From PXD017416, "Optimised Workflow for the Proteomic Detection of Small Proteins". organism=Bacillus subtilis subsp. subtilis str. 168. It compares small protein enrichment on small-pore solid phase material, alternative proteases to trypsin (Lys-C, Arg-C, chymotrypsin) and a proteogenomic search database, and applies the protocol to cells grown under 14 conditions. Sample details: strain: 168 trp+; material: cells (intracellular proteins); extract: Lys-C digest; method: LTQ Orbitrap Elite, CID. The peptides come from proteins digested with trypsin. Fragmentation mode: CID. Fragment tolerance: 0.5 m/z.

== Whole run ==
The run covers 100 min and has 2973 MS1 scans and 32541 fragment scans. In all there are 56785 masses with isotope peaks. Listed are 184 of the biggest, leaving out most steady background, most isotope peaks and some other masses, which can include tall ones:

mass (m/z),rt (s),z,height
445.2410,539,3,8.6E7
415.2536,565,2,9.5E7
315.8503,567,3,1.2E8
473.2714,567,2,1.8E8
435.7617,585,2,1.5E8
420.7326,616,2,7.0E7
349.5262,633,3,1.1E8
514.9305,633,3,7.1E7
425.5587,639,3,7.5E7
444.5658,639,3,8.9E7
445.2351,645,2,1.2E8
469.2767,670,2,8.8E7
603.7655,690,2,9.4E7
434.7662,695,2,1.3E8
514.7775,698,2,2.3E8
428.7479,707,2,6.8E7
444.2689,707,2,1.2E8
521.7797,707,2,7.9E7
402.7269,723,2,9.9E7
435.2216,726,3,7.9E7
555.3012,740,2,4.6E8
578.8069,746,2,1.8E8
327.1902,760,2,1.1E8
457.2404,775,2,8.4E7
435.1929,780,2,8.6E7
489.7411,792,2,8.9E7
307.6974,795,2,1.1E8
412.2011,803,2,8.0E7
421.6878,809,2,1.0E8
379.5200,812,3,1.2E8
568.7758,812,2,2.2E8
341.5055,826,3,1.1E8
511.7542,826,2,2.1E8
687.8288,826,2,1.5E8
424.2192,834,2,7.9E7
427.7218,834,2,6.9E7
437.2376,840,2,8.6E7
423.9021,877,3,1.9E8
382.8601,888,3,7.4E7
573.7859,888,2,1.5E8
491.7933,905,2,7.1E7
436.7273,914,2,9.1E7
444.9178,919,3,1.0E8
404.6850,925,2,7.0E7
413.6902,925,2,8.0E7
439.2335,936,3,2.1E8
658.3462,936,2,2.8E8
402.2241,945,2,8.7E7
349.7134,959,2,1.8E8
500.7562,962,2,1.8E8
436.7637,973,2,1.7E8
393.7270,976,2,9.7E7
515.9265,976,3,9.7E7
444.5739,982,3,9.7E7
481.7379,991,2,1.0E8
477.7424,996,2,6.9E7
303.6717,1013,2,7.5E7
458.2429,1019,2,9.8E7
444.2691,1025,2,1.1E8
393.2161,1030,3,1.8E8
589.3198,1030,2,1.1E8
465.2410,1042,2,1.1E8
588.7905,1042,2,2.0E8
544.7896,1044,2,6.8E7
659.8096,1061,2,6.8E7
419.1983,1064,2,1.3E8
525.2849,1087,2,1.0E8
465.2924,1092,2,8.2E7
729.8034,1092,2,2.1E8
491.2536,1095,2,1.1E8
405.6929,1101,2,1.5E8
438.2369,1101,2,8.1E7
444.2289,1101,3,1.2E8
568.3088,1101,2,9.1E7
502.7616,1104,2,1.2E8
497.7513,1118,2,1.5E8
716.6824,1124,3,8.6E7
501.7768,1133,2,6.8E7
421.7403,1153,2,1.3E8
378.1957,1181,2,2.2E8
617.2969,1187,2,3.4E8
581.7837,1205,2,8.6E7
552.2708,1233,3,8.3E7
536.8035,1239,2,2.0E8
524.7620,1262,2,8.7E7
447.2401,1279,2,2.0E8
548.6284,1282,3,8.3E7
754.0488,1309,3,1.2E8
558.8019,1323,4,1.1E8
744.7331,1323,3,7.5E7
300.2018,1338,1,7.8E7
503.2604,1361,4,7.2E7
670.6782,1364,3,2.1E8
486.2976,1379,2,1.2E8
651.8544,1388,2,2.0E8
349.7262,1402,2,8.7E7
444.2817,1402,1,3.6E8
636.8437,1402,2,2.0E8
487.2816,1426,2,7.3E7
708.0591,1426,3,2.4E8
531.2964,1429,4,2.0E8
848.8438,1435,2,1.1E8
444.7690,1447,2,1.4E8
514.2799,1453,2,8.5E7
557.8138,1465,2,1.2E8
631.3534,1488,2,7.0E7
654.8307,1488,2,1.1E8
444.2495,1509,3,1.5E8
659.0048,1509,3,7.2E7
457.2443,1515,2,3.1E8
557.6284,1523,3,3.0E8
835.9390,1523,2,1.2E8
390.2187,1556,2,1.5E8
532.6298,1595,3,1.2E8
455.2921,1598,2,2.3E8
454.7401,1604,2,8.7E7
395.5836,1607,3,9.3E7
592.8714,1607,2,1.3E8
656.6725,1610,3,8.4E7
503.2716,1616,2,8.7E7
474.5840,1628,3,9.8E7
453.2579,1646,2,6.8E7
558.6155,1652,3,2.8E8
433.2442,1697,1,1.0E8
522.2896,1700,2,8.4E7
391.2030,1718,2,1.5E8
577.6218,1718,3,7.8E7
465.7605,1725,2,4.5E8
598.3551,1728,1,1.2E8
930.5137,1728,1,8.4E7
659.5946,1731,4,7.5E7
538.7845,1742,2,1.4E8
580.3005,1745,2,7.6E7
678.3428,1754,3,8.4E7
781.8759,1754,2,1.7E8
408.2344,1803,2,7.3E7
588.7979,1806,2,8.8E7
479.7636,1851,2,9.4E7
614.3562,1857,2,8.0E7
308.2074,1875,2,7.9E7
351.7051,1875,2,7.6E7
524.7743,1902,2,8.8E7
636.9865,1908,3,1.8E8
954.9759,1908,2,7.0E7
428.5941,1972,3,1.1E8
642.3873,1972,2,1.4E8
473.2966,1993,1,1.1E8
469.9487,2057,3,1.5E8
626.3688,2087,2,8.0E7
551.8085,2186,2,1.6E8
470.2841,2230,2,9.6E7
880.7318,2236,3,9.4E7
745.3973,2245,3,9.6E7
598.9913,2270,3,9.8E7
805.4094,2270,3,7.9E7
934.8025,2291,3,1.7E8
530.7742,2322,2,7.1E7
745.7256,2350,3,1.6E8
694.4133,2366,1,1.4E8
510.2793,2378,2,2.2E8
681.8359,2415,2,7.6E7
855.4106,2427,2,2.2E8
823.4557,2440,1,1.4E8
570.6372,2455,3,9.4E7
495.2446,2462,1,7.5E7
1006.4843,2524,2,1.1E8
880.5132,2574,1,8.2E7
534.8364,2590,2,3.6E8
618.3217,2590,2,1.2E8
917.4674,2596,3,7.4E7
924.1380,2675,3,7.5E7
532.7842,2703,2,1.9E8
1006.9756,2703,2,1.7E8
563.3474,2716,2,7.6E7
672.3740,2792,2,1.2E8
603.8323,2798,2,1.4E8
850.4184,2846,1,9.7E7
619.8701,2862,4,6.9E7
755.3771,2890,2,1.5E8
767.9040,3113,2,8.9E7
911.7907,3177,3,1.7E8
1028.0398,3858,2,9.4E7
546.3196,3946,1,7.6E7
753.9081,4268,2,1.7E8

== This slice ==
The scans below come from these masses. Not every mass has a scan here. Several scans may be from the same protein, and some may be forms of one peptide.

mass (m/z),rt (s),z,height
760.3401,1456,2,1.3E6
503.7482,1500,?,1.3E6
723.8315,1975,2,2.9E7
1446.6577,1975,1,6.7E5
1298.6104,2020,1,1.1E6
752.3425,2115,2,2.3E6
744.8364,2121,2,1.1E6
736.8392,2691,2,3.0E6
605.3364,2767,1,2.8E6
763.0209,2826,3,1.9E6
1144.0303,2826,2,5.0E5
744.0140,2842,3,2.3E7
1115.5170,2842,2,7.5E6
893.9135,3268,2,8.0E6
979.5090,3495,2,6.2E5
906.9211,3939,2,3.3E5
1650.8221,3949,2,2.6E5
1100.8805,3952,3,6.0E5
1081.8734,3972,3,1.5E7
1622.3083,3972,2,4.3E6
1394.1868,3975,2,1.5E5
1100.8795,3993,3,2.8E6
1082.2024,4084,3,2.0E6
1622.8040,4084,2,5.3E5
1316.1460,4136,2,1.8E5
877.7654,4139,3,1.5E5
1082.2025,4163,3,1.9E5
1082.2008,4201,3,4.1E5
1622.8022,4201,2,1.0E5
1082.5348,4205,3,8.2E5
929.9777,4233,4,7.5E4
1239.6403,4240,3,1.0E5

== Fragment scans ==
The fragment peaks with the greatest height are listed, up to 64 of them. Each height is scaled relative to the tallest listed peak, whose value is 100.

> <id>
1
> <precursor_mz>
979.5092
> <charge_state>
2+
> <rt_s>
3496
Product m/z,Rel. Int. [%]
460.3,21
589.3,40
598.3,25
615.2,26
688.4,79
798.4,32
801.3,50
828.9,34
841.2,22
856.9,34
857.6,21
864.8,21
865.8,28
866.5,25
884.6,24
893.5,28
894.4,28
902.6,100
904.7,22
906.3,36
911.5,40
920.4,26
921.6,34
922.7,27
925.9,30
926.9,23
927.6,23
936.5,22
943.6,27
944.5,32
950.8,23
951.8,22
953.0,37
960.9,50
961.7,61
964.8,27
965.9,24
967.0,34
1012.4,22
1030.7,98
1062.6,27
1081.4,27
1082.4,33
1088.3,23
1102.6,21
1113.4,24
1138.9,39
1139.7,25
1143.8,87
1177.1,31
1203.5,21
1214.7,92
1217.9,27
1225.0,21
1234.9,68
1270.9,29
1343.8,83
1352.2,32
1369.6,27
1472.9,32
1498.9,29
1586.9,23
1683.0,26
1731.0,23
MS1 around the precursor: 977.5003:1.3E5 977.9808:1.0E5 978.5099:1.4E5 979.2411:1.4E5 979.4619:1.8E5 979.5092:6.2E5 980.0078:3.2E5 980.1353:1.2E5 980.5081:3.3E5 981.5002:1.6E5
Sequences that fit: {"NLGSNEEALQTIVEAIEK": 0.99}
From: Enolase (eno, P37869)
Peaks accounted for: 460.3 [y4], 589.3 [y5], 598.3 [b6-NH3], 615.2 [b6], 688.4 [y6], 798.4 [b8-NH3], 801.3 [y7], 884.6 [y8-H2O], 902.6 [y8], 1030.7 [y9], 1143.8 [y10], 1214.7 [y11], 1270.9 [b12], 1343.8 [y12], 1369.6 [b13], 1472.9 [y13], 1498.9 [b14], 1586.9 [y14], 1683.0 [b16], 1731.0 [y16]

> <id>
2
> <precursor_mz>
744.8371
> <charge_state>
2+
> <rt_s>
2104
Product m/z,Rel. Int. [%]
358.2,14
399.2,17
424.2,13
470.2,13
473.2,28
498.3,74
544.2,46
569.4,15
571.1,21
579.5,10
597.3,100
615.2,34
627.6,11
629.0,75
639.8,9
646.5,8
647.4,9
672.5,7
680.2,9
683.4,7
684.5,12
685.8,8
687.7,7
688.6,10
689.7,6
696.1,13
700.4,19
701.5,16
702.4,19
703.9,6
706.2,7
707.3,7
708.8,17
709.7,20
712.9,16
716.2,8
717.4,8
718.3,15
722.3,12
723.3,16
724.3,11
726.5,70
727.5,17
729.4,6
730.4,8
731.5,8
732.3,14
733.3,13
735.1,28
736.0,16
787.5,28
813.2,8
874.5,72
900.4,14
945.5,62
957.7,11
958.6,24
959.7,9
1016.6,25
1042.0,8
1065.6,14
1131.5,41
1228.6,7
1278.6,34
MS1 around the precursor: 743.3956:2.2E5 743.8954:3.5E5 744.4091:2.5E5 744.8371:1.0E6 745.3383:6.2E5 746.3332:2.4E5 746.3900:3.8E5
Sequences that fit: {"(+26)-LAM(ox)DAASSEFYNK": 0.85, "another sequence or form": 0.15}
From: Enolase (eno, P37869)
Peaks accounted for: 358.2 [b3], 424.2 [y3], 473.2 [b4], 544.2 [b5], 571.1 [y4], 597.3 [b6-H2O], 615.2 [b6], 639.8 [y11^2], 683.4 [y5-NH3], 684.5 [b7-H2O], 700.4 [y5], 702.4 [b7], 787.5 [y6], 874.5 [y7], 900.4 [b9-H2O], 945.5 [y8], 1016.6 [y9], 1065.6 [b10], 1131.5 [y10], 1228.6 [b11], 1278.6 [y11]

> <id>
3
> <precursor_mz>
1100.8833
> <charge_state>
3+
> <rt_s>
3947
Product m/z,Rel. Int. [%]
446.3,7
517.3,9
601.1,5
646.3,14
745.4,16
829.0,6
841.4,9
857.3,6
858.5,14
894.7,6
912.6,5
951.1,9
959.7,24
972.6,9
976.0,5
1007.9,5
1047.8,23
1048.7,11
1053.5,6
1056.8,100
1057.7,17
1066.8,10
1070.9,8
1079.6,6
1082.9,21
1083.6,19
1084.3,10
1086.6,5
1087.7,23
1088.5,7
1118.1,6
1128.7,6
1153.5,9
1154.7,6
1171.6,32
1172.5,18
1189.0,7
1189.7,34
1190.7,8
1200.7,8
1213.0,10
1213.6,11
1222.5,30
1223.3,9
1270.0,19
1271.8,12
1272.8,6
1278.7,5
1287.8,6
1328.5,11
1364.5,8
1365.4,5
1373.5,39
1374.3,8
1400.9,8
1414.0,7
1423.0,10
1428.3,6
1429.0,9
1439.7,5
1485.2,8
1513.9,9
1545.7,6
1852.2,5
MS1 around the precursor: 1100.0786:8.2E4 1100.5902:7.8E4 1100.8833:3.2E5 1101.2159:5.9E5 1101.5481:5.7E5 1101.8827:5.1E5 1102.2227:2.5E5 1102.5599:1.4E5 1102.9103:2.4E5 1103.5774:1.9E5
Sequences that fit: {"GLNTAVGDEGGFAPNLGSNEEALQTIVEAIE(cam)K": 0.70, "another sequence or form": 0.30}
From: Enolase (eno, P37869), if the peptide is right
Peaks accounted for: 446.3 [y3], 517.3 [y4], 601.1 [y10^2], 646.3 [y5], 745.4 [y6], 841.4 [y7-NH3], 857.3 [b9], 858.5 [y7], 894.7 [y16^2], 951.1 [y17^2 or b20^2], 959.7 [y8], 1047.8 [y19-H2O^2], 1056.8 [y19^2], 1087.7 [y9], 1088.5 [y9 13C], 1171.6 [b24^2], 1189.7 [b13], 1190.7 [b13 13C], 1200.7 [y10], 1222.5 [b25^2 or y23^2], 1270.0 [b26-H2O^2], 1271.8 [y11], 1272.8 [y11 13C], 1328.5 [b27^2], 1364.5 [y26-H2O^2], 1373.5 [y26^2], 1414.0 [y27-H2O^2], 1423.0 [y27^2], 1428.3 [b29^2], 1485.2 [b30^2], 1513.9 [b16]

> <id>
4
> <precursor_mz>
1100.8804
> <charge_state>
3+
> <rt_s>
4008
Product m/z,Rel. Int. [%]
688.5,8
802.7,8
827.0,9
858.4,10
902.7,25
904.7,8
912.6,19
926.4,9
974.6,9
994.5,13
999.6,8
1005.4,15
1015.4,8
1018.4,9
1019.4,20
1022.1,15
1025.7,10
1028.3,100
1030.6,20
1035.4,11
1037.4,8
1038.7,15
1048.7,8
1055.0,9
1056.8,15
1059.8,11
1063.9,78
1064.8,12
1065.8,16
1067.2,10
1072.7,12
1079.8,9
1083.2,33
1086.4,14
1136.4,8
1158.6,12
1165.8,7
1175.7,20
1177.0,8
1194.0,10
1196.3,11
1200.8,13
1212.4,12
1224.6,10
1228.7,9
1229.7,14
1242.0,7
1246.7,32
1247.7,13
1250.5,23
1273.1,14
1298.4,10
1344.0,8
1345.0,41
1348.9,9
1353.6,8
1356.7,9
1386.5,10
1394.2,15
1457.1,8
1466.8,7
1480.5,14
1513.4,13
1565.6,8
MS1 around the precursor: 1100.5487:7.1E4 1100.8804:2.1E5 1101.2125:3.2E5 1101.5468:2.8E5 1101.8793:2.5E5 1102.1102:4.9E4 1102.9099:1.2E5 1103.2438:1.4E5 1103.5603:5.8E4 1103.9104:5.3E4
Sequences that fit: {"(cam)-GLNTAVGDEGGFAPNLGSNEEALQTIVEAIEK": 0.25, "another sequence or form": 0.75}
From: Enolase (eno, P37869), if the peptide is right
Peaks accounted for: 688.5 [y6], 902.7 [y8], 1028.3 [y19^2], 1030.6 [y9], 1063.9 [y20^2], 1079.8 [b22^2], 1136.4 [b23^2], 1158.6 [b12-NH3], 1165.8 [y22^2], 1175.7 [b12], 1228.7 [b13-H2O], 1229.7 [b13-NH3], 1242.0 [b25-H2O^2], 1246.7 [b13], 1247.7 [b13 13C], 1298.4 [b26-H2O^2], 1345.0 [y26^2], 1356.7 [b27^2], 1394.2 [y27^2], 1457.1 [b29^2], 1480.5 [y29^2], 1513.4 [b30^2]

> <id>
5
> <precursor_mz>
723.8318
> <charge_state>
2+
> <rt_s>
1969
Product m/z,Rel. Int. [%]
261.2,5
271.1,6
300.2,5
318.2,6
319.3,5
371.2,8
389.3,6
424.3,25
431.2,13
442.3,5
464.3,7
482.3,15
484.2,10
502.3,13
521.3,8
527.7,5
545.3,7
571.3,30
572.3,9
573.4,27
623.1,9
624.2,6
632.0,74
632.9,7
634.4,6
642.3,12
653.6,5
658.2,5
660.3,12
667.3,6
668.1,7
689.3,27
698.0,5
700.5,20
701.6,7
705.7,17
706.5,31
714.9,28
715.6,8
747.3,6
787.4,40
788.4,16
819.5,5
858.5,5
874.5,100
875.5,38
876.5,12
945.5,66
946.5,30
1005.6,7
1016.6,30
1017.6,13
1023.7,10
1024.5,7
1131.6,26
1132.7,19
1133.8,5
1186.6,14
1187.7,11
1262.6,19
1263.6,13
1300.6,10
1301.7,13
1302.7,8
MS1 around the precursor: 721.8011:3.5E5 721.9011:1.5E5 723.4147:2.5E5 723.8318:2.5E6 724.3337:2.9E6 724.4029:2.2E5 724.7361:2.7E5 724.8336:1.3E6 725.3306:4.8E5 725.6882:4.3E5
Against scan 2, this peptide measures about 42.01 Da lighter. Recurring here: that scan's y3, y4, y5, y6, y7, y8, y9 and y10. Moved by the same mass: that scan's b4 to 431.2, b5 to 502.3, b6 to 573.4, b7 to 660.3, b10 to 1023.7.
Sequences that fit: {"LAMDAASSEFYNK": 0.99}
From: Enolase (eno, P37869)
Peaks accounted for: 261.2 [y2], 424.3 [y3], 431.2 [b4], 464.3 [y8-H2O^2], 484.2 [b5-H2O], 502.3 [b5], 545.3 [a6], 571.3 [y4], 572.3 [y4 13C], 573.4 [b6], 632.0 [y11^2], 642.3 [b7-H2O], 660.3 [b7], 667.3 [y12^2], 700.5 [y5], 701.6 [y5 13C], 714.9 [precursor-H2O^2], 747.3 [b8], 787.4 [y6], 788.4 [y6 13C], 858.5 [b9-H2O], 874.5 [y7], 875.5 [y7 13C], 945.5 [y8], 946.5 [y8 13C], 1005.6 [b10-H2O], 1016.6 [y9], 1017.6 [y9 13C], 1023.7 [b10], 1024.5 [b10 13C], 1131.6 [y10], 1132.7 [y10 13C], 1186.6 [b11], 1187.7 [b11 13C], 1262.6 [y11], 1263.6 [y11 13C], 1300.6 [b12]

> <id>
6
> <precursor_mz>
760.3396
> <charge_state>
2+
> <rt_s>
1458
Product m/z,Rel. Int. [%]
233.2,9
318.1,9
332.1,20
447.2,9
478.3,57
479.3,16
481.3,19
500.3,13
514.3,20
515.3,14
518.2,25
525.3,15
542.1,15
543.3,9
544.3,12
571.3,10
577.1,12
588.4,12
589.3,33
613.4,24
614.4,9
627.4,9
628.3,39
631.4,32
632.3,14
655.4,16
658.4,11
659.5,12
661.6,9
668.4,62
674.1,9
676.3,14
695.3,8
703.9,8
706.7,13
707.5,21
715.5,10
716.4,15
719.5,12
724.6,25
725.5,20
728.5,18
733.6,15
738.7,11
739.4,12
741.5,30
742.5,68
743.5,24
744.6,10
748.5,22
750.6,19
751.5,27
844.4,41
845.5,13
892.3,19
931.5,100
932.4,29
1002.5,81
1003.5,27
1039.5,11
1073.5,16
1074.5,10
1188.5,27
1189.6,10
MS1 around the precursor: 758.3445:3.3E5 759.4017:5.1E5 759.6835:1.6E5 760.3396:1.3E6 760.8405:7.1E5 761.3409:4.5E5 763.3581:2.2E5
Sequences that fit: not identified

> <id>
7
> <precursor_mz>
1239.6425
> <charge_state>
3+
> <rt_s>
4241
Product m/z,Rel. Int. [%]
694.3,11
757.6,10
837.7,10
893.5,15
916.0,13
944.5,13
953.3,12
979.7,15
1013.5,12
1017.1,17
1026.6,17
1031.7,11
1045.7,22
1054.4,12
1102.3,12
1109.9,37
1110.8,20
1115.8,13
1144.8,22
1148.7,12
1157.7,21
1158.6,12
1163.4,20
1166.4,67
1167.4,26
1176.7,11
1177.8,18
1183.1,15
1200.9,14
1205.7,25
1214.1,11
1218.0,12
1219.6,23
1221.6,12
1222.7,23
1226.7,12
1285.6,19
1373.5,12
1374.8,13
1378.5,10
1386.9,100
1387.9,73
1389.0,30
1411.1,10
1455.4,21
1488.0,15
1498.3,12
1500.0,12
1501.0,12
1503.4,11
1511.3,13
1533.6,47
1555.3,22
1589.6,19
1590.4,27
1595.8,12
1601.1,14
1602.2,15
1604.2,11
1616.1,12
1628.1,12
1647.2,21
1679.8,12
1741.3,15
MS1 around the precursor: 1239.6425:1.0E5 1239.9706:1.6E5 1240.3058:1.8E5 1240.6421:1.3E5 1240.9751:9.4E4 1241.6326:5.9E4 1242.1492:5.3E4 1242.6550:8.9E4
Sequences that fit: {"LGANAILGVSM(ox)AC(cam)ARAAADFLQIPLYQYLGGFNSK": 0.90}
From: Enolase (eno, P37869)
Peaks accounted for: 1013.5 [y9], 1045.7 [b21^2], 1109.9 [b22^2], 1166.4 [b23^2], 1176.7 [y10], 1183.1 [y33^3], 1386.9 [y12], 1387.9 [y12 13C], 1411.1 [y25^2], 1498.3 [b28^2], 1555.3 [b29^2], 1589.6 [y29^2]

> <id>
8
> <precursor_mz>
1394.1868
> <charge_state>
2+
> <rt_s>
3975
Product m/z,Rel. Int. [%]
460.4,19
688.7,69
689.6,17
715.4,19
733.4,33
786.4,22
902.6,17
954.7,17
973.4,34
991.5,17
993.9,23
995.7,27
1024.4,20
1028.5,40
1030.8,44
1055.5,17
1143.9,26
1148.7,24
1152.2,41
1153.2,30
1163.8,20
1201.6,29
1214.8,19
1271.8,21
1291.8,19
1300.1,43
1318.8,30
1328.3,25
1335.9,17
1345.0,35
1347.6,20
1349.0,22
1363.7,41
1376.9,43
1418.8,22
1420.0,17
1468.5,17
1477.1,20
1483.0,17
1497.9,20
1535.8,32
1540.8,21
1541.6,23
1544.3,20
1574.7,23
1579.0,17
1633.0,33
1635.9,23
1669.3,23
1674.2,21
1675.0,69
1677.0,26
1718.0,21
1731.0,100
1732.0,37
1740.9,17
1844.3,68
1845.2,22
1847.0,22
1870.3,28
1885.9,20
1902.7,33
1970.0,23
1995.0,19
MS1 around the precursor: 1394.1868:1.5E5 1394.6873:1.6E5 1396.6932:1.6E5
Compared with scan 1, this peptide measures about 829.36 Da heavier. Recurring here: that scan's y4, y6, y8, y9, y10, y11 and y16.
Sequences that fit: {"VGDEGGFAPNLGSNEEALQTIVEAIEK": 0.90}
From: Enolase (eno, P37869)
Peaks accounted for: 460.4 [y4], 688.7 [y6], 689.6 [y6 13C], 715.4 [b8-H2O], 733.4 [b8], 902.6 [y8], 1028.5 [y19^2], 1030.8 [y9], 1143.9 [y10], 1201.6 [b13], 1214.8 [y11], 1345.0 [y26^2], 1674.2 [y15], 1731.0 [y16], 1732.0 [y16 13C], 1740.9 [b18-NH3], 1844.3 [y17], 1845.2 [y17 13C], 1885.9 [b19], 1970.0 [b20-NH3]

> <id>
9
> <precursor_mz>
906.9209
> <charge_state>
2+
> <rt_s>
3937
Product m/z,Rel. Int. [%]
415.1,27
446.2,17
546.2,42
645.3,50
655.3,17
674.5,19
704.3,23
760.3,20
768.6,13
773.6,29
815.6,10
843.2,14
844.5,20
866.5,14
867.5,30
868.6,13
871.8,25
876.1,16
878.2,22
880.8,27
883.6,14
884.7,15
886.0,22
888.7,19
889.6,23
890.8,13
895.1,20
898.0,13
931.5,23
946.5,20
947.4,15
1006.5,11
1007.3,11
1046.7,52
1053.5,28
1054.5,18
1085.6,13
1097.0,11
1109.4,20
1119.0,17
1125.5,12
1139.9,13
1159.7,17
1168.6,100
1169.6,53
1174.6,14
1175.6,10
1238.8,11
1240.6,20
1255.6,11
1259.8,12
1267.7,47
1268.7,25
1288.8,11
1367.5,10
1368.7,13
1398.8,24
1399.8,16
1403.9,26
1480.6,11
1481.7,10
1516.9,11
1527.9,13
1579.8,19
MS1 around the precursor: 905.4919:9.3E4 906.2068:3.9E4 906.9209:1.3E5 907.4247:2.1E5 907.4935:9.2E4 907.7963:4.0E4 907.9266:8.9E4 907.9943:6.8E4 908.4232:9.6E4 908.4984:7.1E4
Sequences that fit: {"(+26)-TSAEMVDWYEELVSK": 0.90}
From: Enolase (eno, P37869)
Peaks accounted for: 415.1 [b4], 446.2 [y4], 546.2 [b5], 645.3 [b6], 704.3 [y6], 760.3 [b7], 867.5 [y7], 868.6 [y7 13C], 898.0 [precursor-H2O^2], 946.5 [b8], 947.4 [b8 13C], 1053.5 [y8], 1054.5 [y8 13C], 1109.4 [b9], 1168.6 [y9], 1169.6 [y9 13C], 1267.7 [y10], 1268.7 [y10 13C], 1367.5 [b11], 1398.8 [y11], 1399.8 [y11 13C], 1480.6 [b12], 1481.7 [b12 13C], 1527.9 [y12], 1579.8 [b13]

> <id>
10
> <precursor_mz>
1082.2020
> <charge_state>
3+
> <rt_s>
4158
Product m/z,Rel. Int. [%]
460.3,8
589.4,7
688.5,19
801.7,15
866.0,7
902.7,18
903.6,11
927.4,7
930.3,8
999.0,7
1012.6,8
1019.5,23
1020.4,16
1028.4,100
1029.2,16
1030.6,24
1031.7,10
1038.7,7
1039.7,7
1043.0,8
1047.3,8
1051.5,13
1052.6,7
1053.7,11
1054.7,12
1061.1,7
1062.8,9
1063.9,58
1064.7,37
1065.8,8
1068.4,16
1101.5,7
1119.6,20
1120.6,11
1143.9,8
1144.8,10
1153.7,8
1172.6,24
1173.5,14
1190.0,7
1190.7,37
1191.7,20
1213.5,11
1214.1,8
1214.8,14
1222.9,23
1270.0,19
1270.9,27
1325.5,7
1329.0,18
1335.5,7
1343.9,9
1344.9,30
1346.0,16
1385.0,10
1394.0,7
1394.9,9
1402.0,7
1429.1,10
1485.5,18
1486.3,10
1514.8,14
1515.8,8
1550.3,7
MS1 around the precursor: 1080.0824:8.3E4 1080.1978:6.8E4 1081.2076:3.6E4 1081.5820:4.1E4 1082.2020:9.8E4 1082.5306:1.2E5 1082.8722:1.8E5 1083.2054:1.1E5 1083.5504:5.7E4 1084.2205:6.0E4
Relative to scan 8, the neutral mass is about 457.23 Da heavier. Recurring here: that scan's y4, y6, y8, y9, y10, y11, y19^2 and y26^2. Shifted by that mass: that scan's b8 to 1190.7 (b13 here).
Sequences that fit: {"GLN(deam)TAVGDEGGFAPNLGSNEEALQTIVEAIEK": 0.70, "another sequence or form": 0.30}
From: Enolase (eno, P37869), if the peptide is right
Peaks accounted for: 460.3 [y4], 589.4 [y5], 688.5 [y6], 801.7 [y7], 866.0 [y16^2], 902.7 [y8], 903.6 [y8 13C], 1028.4 [y19^2], 1030.6 [y9], 1031.7 [y9 13C], 1051.5 [b22^2], 1054.7 [y20-H2O^2], 1063.9 [y20^2], 1101.5 [b12-H2O], 1119.6 [b12], 1120.6 [b12 13C], 1143.9 [y10], 1190.7 [b13], 1191.7 [b13 13C], 1214.8 [y11], 1222.9 [b25^2], 1329.0 [b27^2], 1343.9 [y12], 1344.9 [y26^2], 1429.1 [b29^2], 1485.5 [b30^2], 1514.8 [b16], 1515.8 [b16 13C]

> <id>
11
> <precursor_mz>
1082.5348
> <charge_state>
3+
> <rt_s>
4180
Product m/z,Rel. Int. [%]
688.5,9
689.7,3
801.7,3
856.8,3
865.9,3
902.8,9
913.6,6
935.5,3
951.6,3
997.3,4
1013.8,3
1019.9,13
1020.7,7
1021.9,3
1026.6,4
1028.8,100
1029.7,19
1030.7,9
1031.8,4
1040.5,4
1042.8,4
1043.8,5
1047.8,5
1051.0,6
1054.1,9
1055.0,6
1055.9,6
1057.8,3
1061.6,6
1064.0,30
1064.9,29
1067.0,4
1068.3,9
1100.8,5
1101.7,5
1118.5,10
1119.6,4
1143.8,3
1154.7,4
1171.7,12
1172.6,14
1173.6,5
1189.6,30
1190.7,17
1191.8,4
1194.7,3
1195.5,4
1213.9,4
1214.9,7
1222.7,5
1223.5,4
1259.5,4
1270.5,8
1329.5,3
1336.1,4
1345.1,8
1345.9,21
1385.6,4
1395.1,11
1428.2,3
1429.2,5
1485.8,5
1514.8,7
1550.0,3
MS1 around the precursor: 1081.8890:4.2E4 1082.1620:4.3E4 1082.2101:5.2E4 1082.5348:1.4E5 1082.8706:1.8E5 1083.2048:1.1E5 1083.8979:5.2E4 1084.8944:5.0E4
Sequences that fit: {"GLNTAVGDEGGFAPN(deam)LGSNEEALQTIVEAIEK picked at isotope +1": 0.80, "another sequence or form": 0.20}
From: Enolase (eno, P37869), if the peptide is right
Peaks accounted for: 688.5 [y6], 689.7 [y6 13C], 801.7 [y7], 902.8 [y8], 951.6 [b20^2], 1019.9 [y19-H2O^2], 1028.8 [y19^2], 1064.0 [y20^2], 1118.5 [b12], 1119.6 [b12 13C], 1143.8 [y10], 1171.7 [b13-H2O], 1189.6 [b13], 1190.7 [b13 13C], 1194.7 [y23^2], 1214.9 [y11], 1222.7 [b25^2], 1345.1 [y26^2], 1395.1 [y27^2], 1514.8 [b16]

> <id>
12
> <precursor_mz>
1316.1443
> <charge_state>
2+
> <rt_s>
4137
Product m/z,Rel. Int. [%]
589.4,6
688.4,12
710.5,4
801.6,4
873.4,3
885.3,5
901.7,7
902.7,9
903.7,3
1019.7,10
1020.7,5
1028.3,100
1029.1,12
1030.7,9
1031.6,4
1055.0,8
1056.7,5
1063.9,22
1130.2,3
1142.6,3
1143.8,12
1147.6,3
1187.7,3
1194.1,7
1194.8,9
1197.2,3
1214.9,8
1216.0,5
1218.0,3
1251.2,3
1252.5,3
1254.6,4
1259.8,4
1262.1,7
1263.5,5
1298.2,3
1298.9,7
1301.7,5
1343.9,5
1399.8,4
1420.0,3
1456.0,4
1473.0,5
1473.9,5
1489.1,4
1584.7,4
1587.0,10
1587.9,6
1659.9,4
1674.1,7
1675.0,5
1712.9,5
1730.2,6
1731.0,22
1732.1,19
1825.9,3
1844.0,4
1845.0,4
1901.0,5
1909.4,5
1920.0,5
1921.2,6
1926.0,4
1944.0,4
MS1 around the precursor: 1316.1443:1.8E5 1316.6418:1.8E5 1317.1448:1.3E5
Against scan 8, the neutral mass is about 156.09 Da lighter. Shared peaks include scan 8's y6, y8, y9, y10, y11, y16, y17 and y19^2.
Sequences that fit: {"DEGGFAPNLGSNEEALQTIVEAIEK": 0.99}
From: Enolase (eno, P37869)
Peaks accounted for: 589.4 [y5], 688.4 [y6], 801.6 [y7], 902.7 [y8], 903.7 [y8 13C], 1028.3 [y19^2], 1030.7 [y9], 1031.6 [y9 13C], 1063.9 [y20^2], 1142.6 [b12-NH3], 1143.8 [y10], 1214.9 [y11], 1216.0 [y11 13C], 1343.9 [y12], 1399.8 [b14-H2O], 1456.0 [y13-NH3], 1473.0 [y13], 1473.9 [y13 13C], 1584.7 [b16-NH3], 1587.0 [y14], 1587.9 [y14 13C], 1712.9 [b17-NH3], 1731.0 [y16], 1732.1 [y16 13C], 1844.0 [y17], 1845.0 [y17 13C], 1926.0 [b19-H2O], 1944.0 [b19]

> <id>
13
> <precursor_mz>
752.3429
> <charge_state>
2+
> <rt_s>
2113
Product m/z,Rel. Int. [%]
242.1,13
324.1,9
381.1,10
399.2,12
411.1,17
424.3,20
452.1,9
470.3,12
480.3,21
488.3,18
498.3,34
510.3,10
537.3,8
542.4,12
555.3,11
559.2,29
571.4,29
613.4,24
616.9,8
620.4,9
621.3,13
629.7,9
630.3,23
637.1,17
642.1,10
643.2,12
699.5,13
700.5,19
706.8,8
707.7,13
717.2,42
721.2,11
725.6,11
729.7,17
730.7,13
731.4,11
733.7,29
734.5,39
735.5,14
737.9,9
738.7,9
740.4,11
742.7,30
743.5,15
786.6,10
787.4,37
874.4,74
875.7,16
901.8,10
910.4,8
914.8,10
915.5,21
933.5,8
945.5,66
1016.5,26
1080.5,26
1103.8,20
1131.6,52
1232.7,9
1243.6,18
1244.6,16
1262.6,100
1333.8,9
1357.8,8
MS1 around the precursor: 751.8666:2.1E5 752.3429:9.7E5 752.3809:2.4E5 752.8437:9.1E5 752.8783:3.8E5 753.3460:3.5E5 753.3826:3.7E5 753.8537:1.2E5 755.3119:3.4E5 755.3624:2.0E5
Compared with scan 5, the neutral mass is about 57.02 Da heavier. Shared peaks include scan 5's y4, y5, y6, y7, y8, y9, y10 and y11. Shifted by that mass: scan 5's b4 to 488.3, b5 to 559.2, b6 to 630.3, b10 to 1080.5, b11 to 1243.6.
Sequences that fit: {"(cam)-LAMDAASSEFYNK": 0.85, "another sequence or form": 0.15}
From: Enolase (eno, P37869)
Peaks accounted for: 242.1 [b2], 424.3 [y3], 470.3 [b4-H2O], 488.3 [b4], 559.2 [b5], 571.4 [y4], 630.3 [b6], 700.5 [y5], 787.4 [y6], 874.4 [y7], 915.5 [b9-H2O], 933.5 [b9], 945.5 [y8], 1016.5 [y9], 1080.5 [b10], 1131.6 [y10], 1243.6 [b11], 1262.6 [y11], 1333.8 [y12], 1357.8 [b12]

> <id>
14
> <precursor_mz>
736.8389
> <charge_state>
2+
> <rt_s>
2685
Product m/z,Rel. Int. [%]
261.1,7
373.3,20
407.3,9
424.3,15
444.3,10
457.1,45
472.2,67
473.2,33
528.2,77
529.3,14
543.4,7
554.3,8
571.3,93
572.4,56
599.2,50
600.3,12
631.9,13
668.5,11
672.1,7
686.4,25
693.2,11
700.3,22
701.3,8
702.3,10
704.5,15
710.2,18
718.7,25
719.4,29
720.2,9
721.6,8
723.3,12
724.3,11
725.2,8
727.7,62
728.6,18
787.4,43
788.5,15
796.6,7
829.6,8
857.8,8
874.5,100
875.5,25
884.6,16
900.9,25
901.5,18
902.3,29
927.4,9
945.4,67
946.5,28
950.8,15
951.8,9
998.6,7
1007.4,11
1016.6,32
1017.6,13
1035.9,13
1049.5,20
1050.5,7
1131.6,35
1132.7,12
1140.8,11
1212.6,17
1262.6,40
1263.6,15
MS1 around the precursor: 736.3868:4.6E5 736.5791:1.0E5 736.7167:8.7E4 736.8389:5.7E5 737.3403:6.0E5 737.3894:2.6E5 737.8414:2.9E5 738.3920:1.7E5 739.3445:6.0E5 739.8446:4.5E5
Against scan 2, this peptide measures about 16.00 Da lighter. The peaks in common include scan 2's y3, y4, y5, y6, y7, y8, y9 and y10. Shifted by that mass: scan 2's b4 to 457.1, b5 to 528.2, b6 to 599.2, b7 to 686.4, b10 to 1049.5.
Sequences that fit: {"(+26)-LAMDAASSEFYNK": 0.90}
From: Enolase (eno, P37869)
Peaks accounted for: 261.1 [y2], 424.3 [y3], 457.1 [b4], 528.2 [b5], 529.3 [b5 13C], 554.3 [y4-NH3], 571.3 [y4], 599.2 [b6], 600.3 [b6 13C], 631.9 [y11^2], 686.4 [b7], 700.3 [y5], 701.3 [y5 13C], 727.7 [precursor-H2O^2], 787.4 [y6], 788.5 [y6 13C], 874.5 [y7], 875.5 [y7 13C], 902.3 [b9], 927.4 [y8-H2O], 945.4 [y8], 946.5 [y8 13C], 998.6 [y9-H2O], 1016.6 [y9], 1017.6 [y9 13C], 1049.5 [b10], 1050.5 [b10 13C], 1131.6 [y10], 1132.7 [y10 13C], 1212.6 [b11], 1262.6 [y11], 1263.6 [y11 13C]

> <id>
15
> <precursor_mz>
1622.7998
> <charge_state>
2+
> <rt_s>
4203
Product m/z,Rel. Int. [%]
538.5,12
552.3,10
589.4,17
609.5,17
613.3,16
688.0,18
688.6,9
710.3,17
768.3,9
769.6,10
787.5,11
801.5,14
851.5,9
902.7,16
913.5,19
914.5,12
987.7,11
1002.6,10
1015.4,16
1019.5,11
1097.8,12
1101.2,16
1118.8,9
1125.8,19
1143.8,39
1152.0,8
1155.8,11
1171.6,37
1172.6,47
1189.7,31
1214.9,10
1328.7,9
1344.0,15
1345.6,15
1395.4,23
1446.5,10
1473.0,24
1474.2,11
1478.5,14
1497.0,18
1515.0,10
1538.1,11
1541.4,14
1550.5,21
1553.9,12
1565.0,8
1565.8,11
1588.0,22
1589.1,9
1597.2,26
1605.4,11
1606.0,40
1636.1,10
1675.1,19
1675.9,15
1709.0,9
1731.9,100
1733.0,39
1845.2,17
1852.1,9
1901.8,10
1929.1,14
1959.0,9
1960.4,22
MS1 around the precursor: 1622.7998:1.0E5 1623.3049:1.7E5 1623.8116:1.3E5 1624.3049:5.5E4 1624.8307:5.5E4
Relative to scan 8, this peptide measures about 457.23 Da heavier. The peaks in common include scan 8's y6, y8, y10 and y11.
Sequences that fit: {"GLNTAVGDEGGFAPNLGSN(deam)EEALQTIVEAIEK": 0.95}
From: Enolase (eno, P37869)
Peaks accounted for: 538.5 [b6-H2O], 589.4 [y5], 613.3 [b7], 688.6 [y6], 710.3 [b8-H2O], 801.5 [y7], 902.7 [y8], 1118.8 [b12], 1125.8 [y10-H2O], 1143.8 [y10], 1171.6 [b13-H2O], 1172.6 [b13-NH3], 1189.7 [b13], 1214.9 [y11], 1344.0 [y12], 1345.6 [y26^2], 1473.0 [y13], 1474.2 [y13 13C], 1497.0 [b16-NH3], 1538.1 [y30^2], 1553.9 [b17-NH3], 1588.0 [y14], 1589.1 [y14 13C], 1675.1 [y15], 1675.9 [y15 13C], 1731.9 [y16], 1733.0 [y16 13C], 1845.2 [y17], 1959.0 [y18]

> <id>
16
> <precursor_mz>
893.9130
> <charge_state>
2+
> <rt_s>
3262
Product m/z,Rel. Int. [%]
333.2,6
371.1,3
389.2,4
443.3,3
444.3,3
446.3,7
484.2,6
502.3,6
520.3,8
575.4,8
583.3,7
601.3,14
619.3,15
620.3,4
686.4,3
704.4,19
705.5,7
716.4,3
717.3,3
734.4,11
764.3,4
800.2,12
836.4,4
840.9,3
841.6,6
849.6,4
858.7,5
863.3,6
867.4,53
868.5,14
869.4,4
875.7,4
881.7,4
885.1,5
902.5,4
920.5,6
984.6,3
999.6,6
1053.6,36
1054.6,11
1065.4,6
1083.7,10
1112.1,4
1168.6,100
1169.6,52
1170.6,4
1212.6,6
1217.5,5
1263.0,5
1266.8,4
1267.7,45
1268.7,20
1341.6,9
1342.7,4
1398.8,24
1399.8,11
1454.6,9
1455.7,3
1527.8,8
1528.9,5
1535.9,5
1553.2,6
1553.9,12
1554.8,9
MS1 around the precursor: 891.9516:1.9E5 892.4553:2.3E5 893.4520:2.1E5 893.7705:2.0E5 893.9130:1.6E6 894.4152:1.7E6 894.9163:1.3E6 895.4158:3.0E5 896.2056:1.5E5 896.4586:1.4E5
Compared with scan 9, this peptide measures about 26.02 Da lighter. Recurring here: scan 9's y4, y6, y7, y8, y9, y10, y11 and y12. Moved by the same mass: scan 9's b4 to 389.2, b5 to 520.3, b6 to 619.3, b7 to 734.4, b8 to 920.5.
Sequences that fit: {"TSAEMVDWYEELVSK": 0.99}
From: Enolase (eno, P37869)
Peaks accounted for: 333.2 [y3], 389.2 [b4], 446.3 [y4], 502.3 [b5-H2O], 520.3 [b5], 575.4 [y5], 601.3 [b6-H2O], 619.3 [b6], 620.3 [b6 13C], 686.4 [y6-H2O], 704.4 [y6], 705.5 [y6 13C], 716.4 [b7-H2O], 734.4 [b7], 800.2 [y13^2], 849.6 [y7-H2O], 867.4 [y7], 868.5 [y7 13C], 885.1 [precursor-H2O^2], 902.5 [b8-H2O], 920.5 [b8], 1053.6 [y8], 1054.6 [y8 13C], 1168.6 [y9], 1169.6 [y9 13C], 1212.6 [b10], 1267.7 [y10], 1268.7 [y10 13C], 1341.6 [b11], 1342.7 [b11 13C], 1398.8 [y11], 1399.8 [y11 13C], 1454.6 [b12], 1455.7 [b12 13C], 1527.8 [y12], 1528.9 [y12 13C], 1535.9 [b13-H2O], 1553.9 [b13], 1554.8 [b13 13C]

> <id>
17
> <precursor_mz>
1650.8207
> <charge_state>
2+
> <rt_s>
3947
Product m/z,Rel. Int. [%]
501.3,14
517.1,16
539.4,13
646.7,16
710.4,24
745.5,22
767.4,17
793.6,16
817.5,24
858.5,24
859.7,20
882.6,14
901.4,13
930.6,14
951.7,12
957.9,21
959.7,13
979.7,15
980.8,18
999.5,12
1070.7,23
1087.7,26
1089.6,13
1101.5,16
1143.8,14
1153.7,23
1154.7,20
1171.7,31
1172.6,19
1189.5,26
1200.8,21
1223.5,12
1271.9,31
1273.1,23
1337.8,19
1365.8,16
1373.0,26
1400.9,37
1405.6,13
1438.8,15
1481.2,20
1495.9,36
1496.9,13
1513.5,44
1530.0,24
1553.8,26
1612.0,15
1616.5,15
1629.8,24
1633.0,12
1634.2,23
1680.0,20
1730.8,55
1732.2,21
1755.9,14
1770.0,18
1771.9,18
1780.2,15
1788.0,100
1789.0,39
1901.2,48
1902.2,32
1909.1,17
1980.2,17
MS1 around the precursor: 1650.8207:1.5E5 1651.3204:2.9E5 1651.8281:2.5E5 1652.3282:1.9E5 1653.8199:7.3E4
Sequences that fit: {"GLNTAVGDEGGFAPNLGSNEEALQTIVEAIE(cam)K": 0.25, "GLNTAVGDEGGFAPNLGSNEEALQTIVE(cam)AIEK": 0.15, "another sequence or form": 0.60}
From: Enolase (eno, P37869), if the peptide is right
Fragments explained for the leading candidate: 539.4 [b6-NH3], 710.4 [b8-H2O], 745.5 [y6], 858.5 [y7], 959.7 [y8], 1070.7 [y9-NH3], 1087.7 [y9], 1101.5 [b12-NH3], 1171.7 [b13-H2O], 1189.5 [b13], 1200.8 [y10], 1271.9 [y11], 1273.1 [y11 13C], 1400.9 [y12 or b15], 1495.9 [b16-H2O], 1496.9 [b16-H2O 13C], 1513.5 [b16], 1530.0 [y13], 1553.8 [b17-NH3], 1730.8 [y15], 1770.0 [y16-H2O], 1771.9 [b19], 1788.0 [y16], 1789.0 [y16 13C], 1901.2 [y17], 1902.2 [y17 13C]

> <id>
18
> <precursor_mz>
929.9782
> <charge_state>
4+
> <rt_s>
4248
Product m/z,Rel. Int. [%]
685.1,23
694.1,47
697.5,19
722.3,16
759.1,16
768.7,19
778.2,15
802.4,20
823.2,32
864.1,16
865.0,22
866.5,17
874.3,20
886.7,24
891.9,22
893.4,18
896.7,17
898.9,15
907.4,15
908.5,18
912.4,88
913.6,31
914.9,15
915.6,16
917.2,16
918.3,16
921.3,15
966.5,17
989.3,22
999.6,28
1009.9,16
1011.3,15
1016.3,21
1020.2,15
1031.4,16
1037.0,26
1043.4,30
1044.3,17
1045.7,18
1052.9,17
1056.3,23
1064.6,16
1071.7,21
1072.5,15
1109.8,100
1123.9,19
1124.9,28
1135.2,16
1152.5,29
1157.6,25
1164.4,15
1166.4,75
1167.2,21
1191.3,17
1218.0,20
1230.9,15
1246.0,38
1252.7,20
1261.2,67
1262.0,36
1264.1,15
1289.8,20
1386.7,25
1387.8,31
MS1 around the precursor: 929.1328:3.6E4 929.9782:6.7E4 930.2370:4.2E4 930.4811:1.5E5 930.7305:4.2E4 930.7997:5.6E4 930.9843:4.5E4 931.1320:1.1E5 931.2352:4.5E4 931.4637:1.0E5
Same neutral mass as scan 7, at another charge and at about the same time. Shared peaks include that scan's b21^2, b22^2, b23^2 and y12.
Sequences that fit: {"LGANAILGVSM(ox)AC(cam)ARAAADFLQIPLYQYLGGFNSK": 0.90}
From: Enolase (eno, P37869)
Peaks accounted for: 694.1 [y12^2], 722.3 [y7], 915.6 [b19^2], 989.3 [b20^2], 1043.4 [b11], 1044.3 [b11 13C], 1045.7 [b21^2], 1109.8 [b22^2], 1166.4 [b23^2], 1289.8 [y11], 1386.7 [y12]

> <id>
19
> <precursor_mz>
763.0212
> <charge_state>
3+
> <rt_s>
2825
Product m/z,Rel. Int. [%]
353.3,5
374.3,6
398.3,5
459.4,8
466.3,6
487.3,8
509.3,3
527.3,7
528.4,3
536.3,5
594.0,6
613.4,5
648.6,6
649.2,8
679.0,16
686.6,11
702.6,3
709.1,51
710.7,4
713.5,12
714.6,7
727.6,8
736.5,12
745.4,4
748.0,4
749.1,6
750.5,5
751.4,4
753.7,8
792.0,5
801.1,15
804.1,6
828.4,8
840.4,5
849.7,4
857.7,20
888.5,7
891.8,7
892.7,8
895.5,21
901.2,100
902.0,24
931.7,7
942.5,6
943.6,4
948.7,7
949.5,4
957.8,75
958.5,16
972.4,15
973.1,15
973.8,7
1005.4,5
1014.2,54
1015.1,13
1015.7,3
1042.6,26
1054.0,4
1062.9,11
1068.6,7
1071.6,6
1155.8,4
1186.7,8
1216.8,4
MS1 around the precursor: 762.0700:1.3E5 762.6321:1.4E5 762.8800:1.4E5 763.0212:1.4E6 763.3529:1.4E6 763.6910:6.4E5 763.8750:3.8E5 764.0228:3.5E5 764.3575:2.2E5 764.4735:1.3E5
Sequences that fit: {"YPIISIEDGLDENDWEGH(cam)K": 0.60, "YPIISIEDGLDENDWE(cam)GHK": 0.10, "another sequence or form": 0.30}
From: Enolase (eno, P37869), if the peptide is right
Fragments explained for the leading candidate: 374.3 [b3], 398.3 [y3], 487.3 [b4], 527.3 [y4], 528.4 [y4 13C], 594.0 [y9^2], 679.0 [y11^2], 709.1 [y18^3], 713.5 [y5], 714.6 [y5 13C], 736.5 [y12^2], 801.1 [y13^2], 828.4 [y6], 857.7 [y14^2], 901.2 [y15^2], 931.7 [b8], 942.5 [y7], 943.6 [y7 13C], 957.8 [y16^2], 1014.2 [y17^2], 1062.9 [y18^2], 1071.6 [y8], 1186.7 [y9], 1216.8 [b11]

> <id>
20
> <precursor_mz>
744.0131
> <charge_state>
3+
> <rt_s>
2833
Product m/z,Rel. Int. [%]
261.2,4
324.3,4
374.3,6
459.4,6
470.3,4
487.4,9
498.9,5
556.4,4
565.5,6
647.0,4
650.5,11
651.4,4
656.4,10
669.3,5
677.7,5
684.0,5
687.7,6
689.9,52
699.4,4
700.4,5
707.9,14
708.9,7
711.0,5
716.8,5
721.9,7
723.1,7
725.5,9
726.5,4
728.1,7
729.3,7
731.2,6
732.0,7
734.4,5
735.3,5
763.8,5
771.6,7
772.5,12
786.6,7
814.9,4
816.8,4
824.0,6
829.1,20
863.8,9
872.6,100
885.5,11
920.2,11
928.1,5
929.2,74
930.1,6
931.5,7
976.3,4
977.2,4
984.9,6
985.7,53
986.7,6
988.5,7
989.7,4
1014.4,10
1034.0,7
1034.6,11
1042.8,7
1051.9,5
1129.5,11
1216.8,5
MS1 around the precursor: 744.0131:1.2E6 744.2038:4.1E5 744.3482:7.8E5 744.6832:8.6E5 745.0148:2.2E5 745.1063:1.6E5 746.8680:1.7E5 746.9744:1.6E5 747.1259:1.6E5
Sequences that fit: {"YPIISIEDGLDENDWEGHK": 0.99}
From: Enolase (eno, P37869)
Peaks accounted for: 261.2 [b2], 374.3 [b3], 459.4 [a4], 470.3 [y4], 487.4 [b4], 565.5 [y9^2], 650.5 [y11^2], 656.4 [y5], 689.9 [y18^3], 707.9 [y12^2], 772.5 [y13^2], 829.1 [y14^2], 863.8 [y15-H2O^2 or y15-NH3^2], 872.6 [y15^2], 885.5 [y7], 920.2 [y16-H2O^2], 929.2 [y16^2], 931.5 [b8], 985.7 [y17^2], 988.5 [b9], 989.7 [b9 13C], 1014.4 [y8], 1129.5 [y9], 1216.8 [b11]

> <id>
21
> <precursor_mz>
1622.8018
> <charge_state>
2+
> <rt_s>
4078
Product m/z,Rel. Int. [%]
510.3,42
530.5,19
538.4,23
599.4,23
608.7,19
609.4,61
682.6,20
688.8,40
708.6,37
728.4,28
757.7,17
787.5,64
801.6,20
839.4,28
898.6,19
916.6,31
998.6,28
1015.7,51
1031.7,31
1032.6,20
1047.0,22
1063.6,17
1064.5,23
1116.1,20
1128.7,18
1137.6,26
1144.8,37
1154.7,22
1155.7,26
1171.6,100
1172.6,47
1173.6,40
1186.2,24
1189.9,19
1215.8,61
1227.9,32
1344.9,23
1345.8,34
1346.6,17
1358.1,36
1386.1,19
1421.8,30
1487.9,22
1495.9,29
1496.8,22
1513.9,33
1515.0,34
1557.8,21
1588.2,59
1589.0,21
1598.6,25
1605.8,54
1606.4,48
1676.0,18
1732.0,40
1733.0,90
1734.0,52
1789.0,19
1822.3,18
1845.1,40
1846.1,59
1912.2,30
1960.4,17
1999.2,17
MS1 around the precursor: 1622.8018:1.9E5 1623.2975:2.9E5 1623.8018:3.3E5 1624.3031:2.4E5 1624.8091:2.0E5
Same precursor as scan 15, but 2 min earlier. A modification may sit on another residue here, which would move the fragments between the two sites. The peaks in common include scan 15's b13, y6, y7, y14, y16 and y17.
Sequences that fit: {"GLNTAVGDEGGFAPNLGSNEEALQ(deam)TIVEAIEK": 0.85, "another sequence or form": 0.15}
From: Enolase (eno, P37869)
Peaks accounted for: 538.4 [b6-H2O], 688.8 [y6], 728.4 [b8], 801.6 [y7], 839.4 [b9-H2O], 1031.7 [y9], 1032.6 [y9 13C], 1064.5 [y20^2], 1137.6 [y21^2], 1144.8 [y10], 1171.6 [b13-H2O], 1172.6 [b13-H2O 13C], 1189.9 [b13], 1215.8 [y11], 1344.9 [y12], 1495.9 [b16-H2O], 1496.8 [b16-H2O 13C], 1513.9 [b16], 1515.0 [b16 13C], 1588.2 [y14], 1589.0 [y14 13C], 1732.0 [y16], 1845.1 [y17]

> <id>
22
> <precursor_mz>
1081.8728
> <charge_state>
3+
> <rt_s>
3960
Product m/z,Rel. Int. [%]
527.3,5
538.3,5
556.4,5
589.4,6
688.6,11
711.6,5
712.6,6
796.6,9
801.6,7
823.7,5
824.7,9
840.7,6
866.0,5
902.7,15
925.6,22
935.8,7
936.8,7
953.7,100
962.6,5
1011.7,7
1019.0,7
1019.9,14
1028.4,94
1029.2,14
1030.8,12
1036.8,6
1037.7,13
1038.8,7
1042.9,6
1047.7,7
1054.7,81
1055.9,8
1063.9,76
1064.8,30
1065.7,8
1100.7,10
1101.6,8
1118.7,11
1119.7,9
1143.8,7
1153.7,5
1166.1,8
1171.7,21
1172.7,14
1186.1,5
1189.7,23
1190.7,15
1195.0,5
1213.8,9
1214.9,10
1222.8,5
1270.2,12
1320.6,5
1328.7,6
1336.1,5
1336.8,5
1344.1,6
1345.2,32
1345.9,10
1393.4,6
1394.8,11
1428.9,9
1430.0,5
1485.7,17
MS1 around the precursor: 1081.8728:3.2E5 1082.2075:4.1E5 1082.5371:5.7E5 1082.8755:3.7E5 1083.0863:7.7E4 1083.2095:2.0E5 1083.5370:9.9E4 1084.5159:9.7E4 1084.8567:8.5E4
Against scan 15, this peptide measures about 0.99 Da lighter. Shared peaks include that scan's b12, b13, y5, y6, y7, y8, y10 and y11.
Sequences that fit: {"GLNTAVGDEGGFAPNLGSNEEALQTIVEAIEK": 0.90}
From: Enolase (eno, P37869)
Peaks accounted for: 556.4 [b6], 589.4 [y5], 688.6 [y6], 801.6 [y7], 866.0 [y16^2], 902.7 [y8], 953.7 [b11-H2O], 1028.4 [y19^2], 1030.8 [y9], 1054.7 [y20-H2O^2], 1063.9 [y20^2], 1100.7 [b12-H2O], 1118.7 [b12], 1119.7 [b12 13C], 1143.8 [y10], 1171.7 [b13-H2O or b24^2], 1189.7 [b13], 1190.7 [b13 13C], 1214.9 [y11]

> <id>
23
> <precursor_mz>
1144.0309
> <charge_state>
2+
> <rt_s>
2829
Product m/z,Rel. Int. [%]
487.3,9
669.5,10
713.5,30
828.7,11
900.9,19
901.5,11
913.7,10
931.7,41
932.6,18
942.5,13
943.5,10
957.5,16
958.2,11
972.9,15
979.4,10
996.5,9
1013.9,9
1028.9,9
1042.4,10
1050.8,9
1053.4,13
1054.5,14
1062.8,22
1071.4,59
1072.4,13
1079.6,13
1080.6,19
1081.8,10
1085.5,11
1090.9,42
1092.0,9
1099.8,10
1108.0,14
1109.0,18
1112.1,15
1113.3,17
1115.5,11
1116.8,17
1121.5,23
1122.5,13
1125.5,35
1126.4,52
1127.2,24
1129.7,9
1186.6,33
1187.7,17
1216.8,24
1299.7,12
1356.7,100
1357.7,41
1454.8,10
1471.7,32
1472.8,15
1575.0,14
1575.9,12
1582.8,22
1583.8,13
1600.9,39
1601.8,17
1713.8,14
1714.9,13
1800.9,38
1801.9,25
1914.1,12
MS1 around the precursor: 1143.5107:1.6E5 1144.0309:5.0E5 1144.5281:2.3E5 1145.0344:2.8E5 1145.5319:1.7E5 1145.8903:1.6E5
Sequences that fit: {"YPIISIEDGLDENDWEGH(cam)K": 0.40, "YPIISIEDGLDENDWE(cam)GHK": 0.30, "another sequence or form": 0.30}
From: Enolase (eno, P37869), if the peptide is right
Fragments explained for the leading candidate: 487.3 [b4], 669.5 [b6-H2O], 713.5 [y5], 913.7 [b8-H2O], 931.7 [b8], 932.6 [b8 13C], 942.5 [y7], 943.5 [y7 13C], 957.5 [y16^2], 1054.5 [y8-NH3], 1062.8 [y18^2], 1071.4 [y8 or b18^2], 1186.6 [y9], 1187.7 [y9 13C], 1216.8 [b11], 1299.7 [y10], 1356.7 [y11], 1357.7 [y11 13C], 1471.7 [y12], 1472.8 [y12 13C], 1575.0 [b14], 1575.9 [b14 13C], 1582.8 [y13-H2O], 1583.8 [y13-H2O 13C], 1600.9 [y13], 1601.8 [y13 13C], 1713.8 [y14], 1714.9 [y14 13C], 1800.9 [y15], 1801.9 [y15 13C], 1914.1 [y16]

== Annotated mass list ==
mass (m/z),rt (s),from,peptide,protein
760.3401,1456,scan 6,unknown,-
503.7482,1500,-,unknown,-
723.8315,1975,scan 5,LAMDAASSEFYNK,eno
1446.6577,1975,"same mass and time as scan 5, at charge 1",LAMDAASSEFYNK,eno
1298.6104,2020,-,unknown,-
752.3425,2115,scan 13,(cam)-LAMDAASSEFYNK,eno
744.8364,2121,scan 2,(+26)-LAM(ox)DAASSEFYNK,eno
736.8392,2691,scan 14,(+26)-LAMDAASSEFYNK,eno
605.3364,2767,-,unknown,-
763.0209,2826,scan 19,YPIISIEDGLDENDWEGH(cam)K (uncertain),"eno, if the peptide is right"
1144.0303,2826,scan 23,YPIISIEDGLDENDWEGH(cam)K (only a guess),"eno, if the peptide is right"
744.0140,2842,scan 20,YPIISIEDGLDENDWEGHK,eno
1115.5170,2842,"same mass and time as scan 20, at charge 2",YPIISIEDGLDENDWEGHK,eno
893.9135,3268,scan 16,TSAEMVDWYEELVSK,eno
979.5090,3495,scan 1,NLGSNEEALQTIVEAIEK,eno
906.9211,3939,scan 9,(+26)-TSAEMVDWYEELVSK,eno
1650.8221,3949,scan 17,GLNTAVGDEGGFAPNLGSNEEALQTIVEAIE(cam)K (only a guess),"eno, if the peptide is right"
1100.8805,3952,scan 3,GLNTAVGDEGGFAPNLGSNEEALQTIVEAIE(cam)K (uncertain),"eno, if the peptide is right"
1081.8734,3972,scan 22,GLNTAVGDEGGFAPNLGSNEEALQTIVEAIEK,eno
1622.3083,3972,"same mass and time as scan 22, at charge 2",GLNTAVGDEGGFAPNLGSNEEALQTIVEAIEK,eno
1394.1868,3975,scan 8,VGDEGGFAPNLGSNEEALQTIVEAIEK,eno
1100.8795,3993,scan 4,(cam)-GLNTAVGDEGGFAPNLGSNEEALQTIVEAIEK (only a guess),"eno, if the peptide is right"
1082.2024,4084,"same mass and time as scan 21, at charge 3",GLNTAVGDEGGFAPNLGSNEEALQ(deam)TIVEAIEK,eno
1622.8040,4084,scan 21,GLNTAVGDEGGFAPNLGSNEEALQ(deam)TIVEAIEK,eno
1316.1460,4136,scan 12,DEGGFAPNLGSNEEALQTIVEAIEK,eno
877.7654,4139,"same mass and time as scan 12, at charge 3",DEGGFAPNLGSNEEALQTIVEAIEK,eno
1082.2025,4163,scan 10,GLN(deam)TAVGDEGGFAPNLGSNEEALQTIVEAIEK (uncertain),"eno, if the peptide is right"
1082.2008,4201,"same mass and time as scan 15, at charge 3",GLNTAVGDEGGFAPNLGSN(deam)EEALQTIVEAIEK,eno
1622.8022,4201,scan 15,GLNTAVGDEGGFAPNLGSN(deam)EEALQTIVEAIEK,eno
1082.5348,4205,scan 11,GLNTAVGDEGGFAPN(deam)LGSNEEALQTIVEAIEK picked at isotope +1 (uncertain),"eno, if the peptide is right"
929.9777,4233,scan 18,LGANAILGVSM(ox)AC(cam)ARAAADFLQIPLYQYLGGFNSK,eno
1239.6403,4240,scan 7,LGANAILGVSM(ox)AC(cam)ARAAADFLQIPLYQYLGGFNSK,eno

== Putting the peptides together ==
- Scans 1, 2, 5, 7, 8, 9, 12, 13, 14, 15, 16, 18, 20, 21 and 22: 8 peptides of Enolase (eno, P37869). These scans cover residues 106-140, 197-228, 239-251 and 266-299 of its 430 residues. Scans 3, 4, 10, 11, 17, 19 and 23 may belong here too.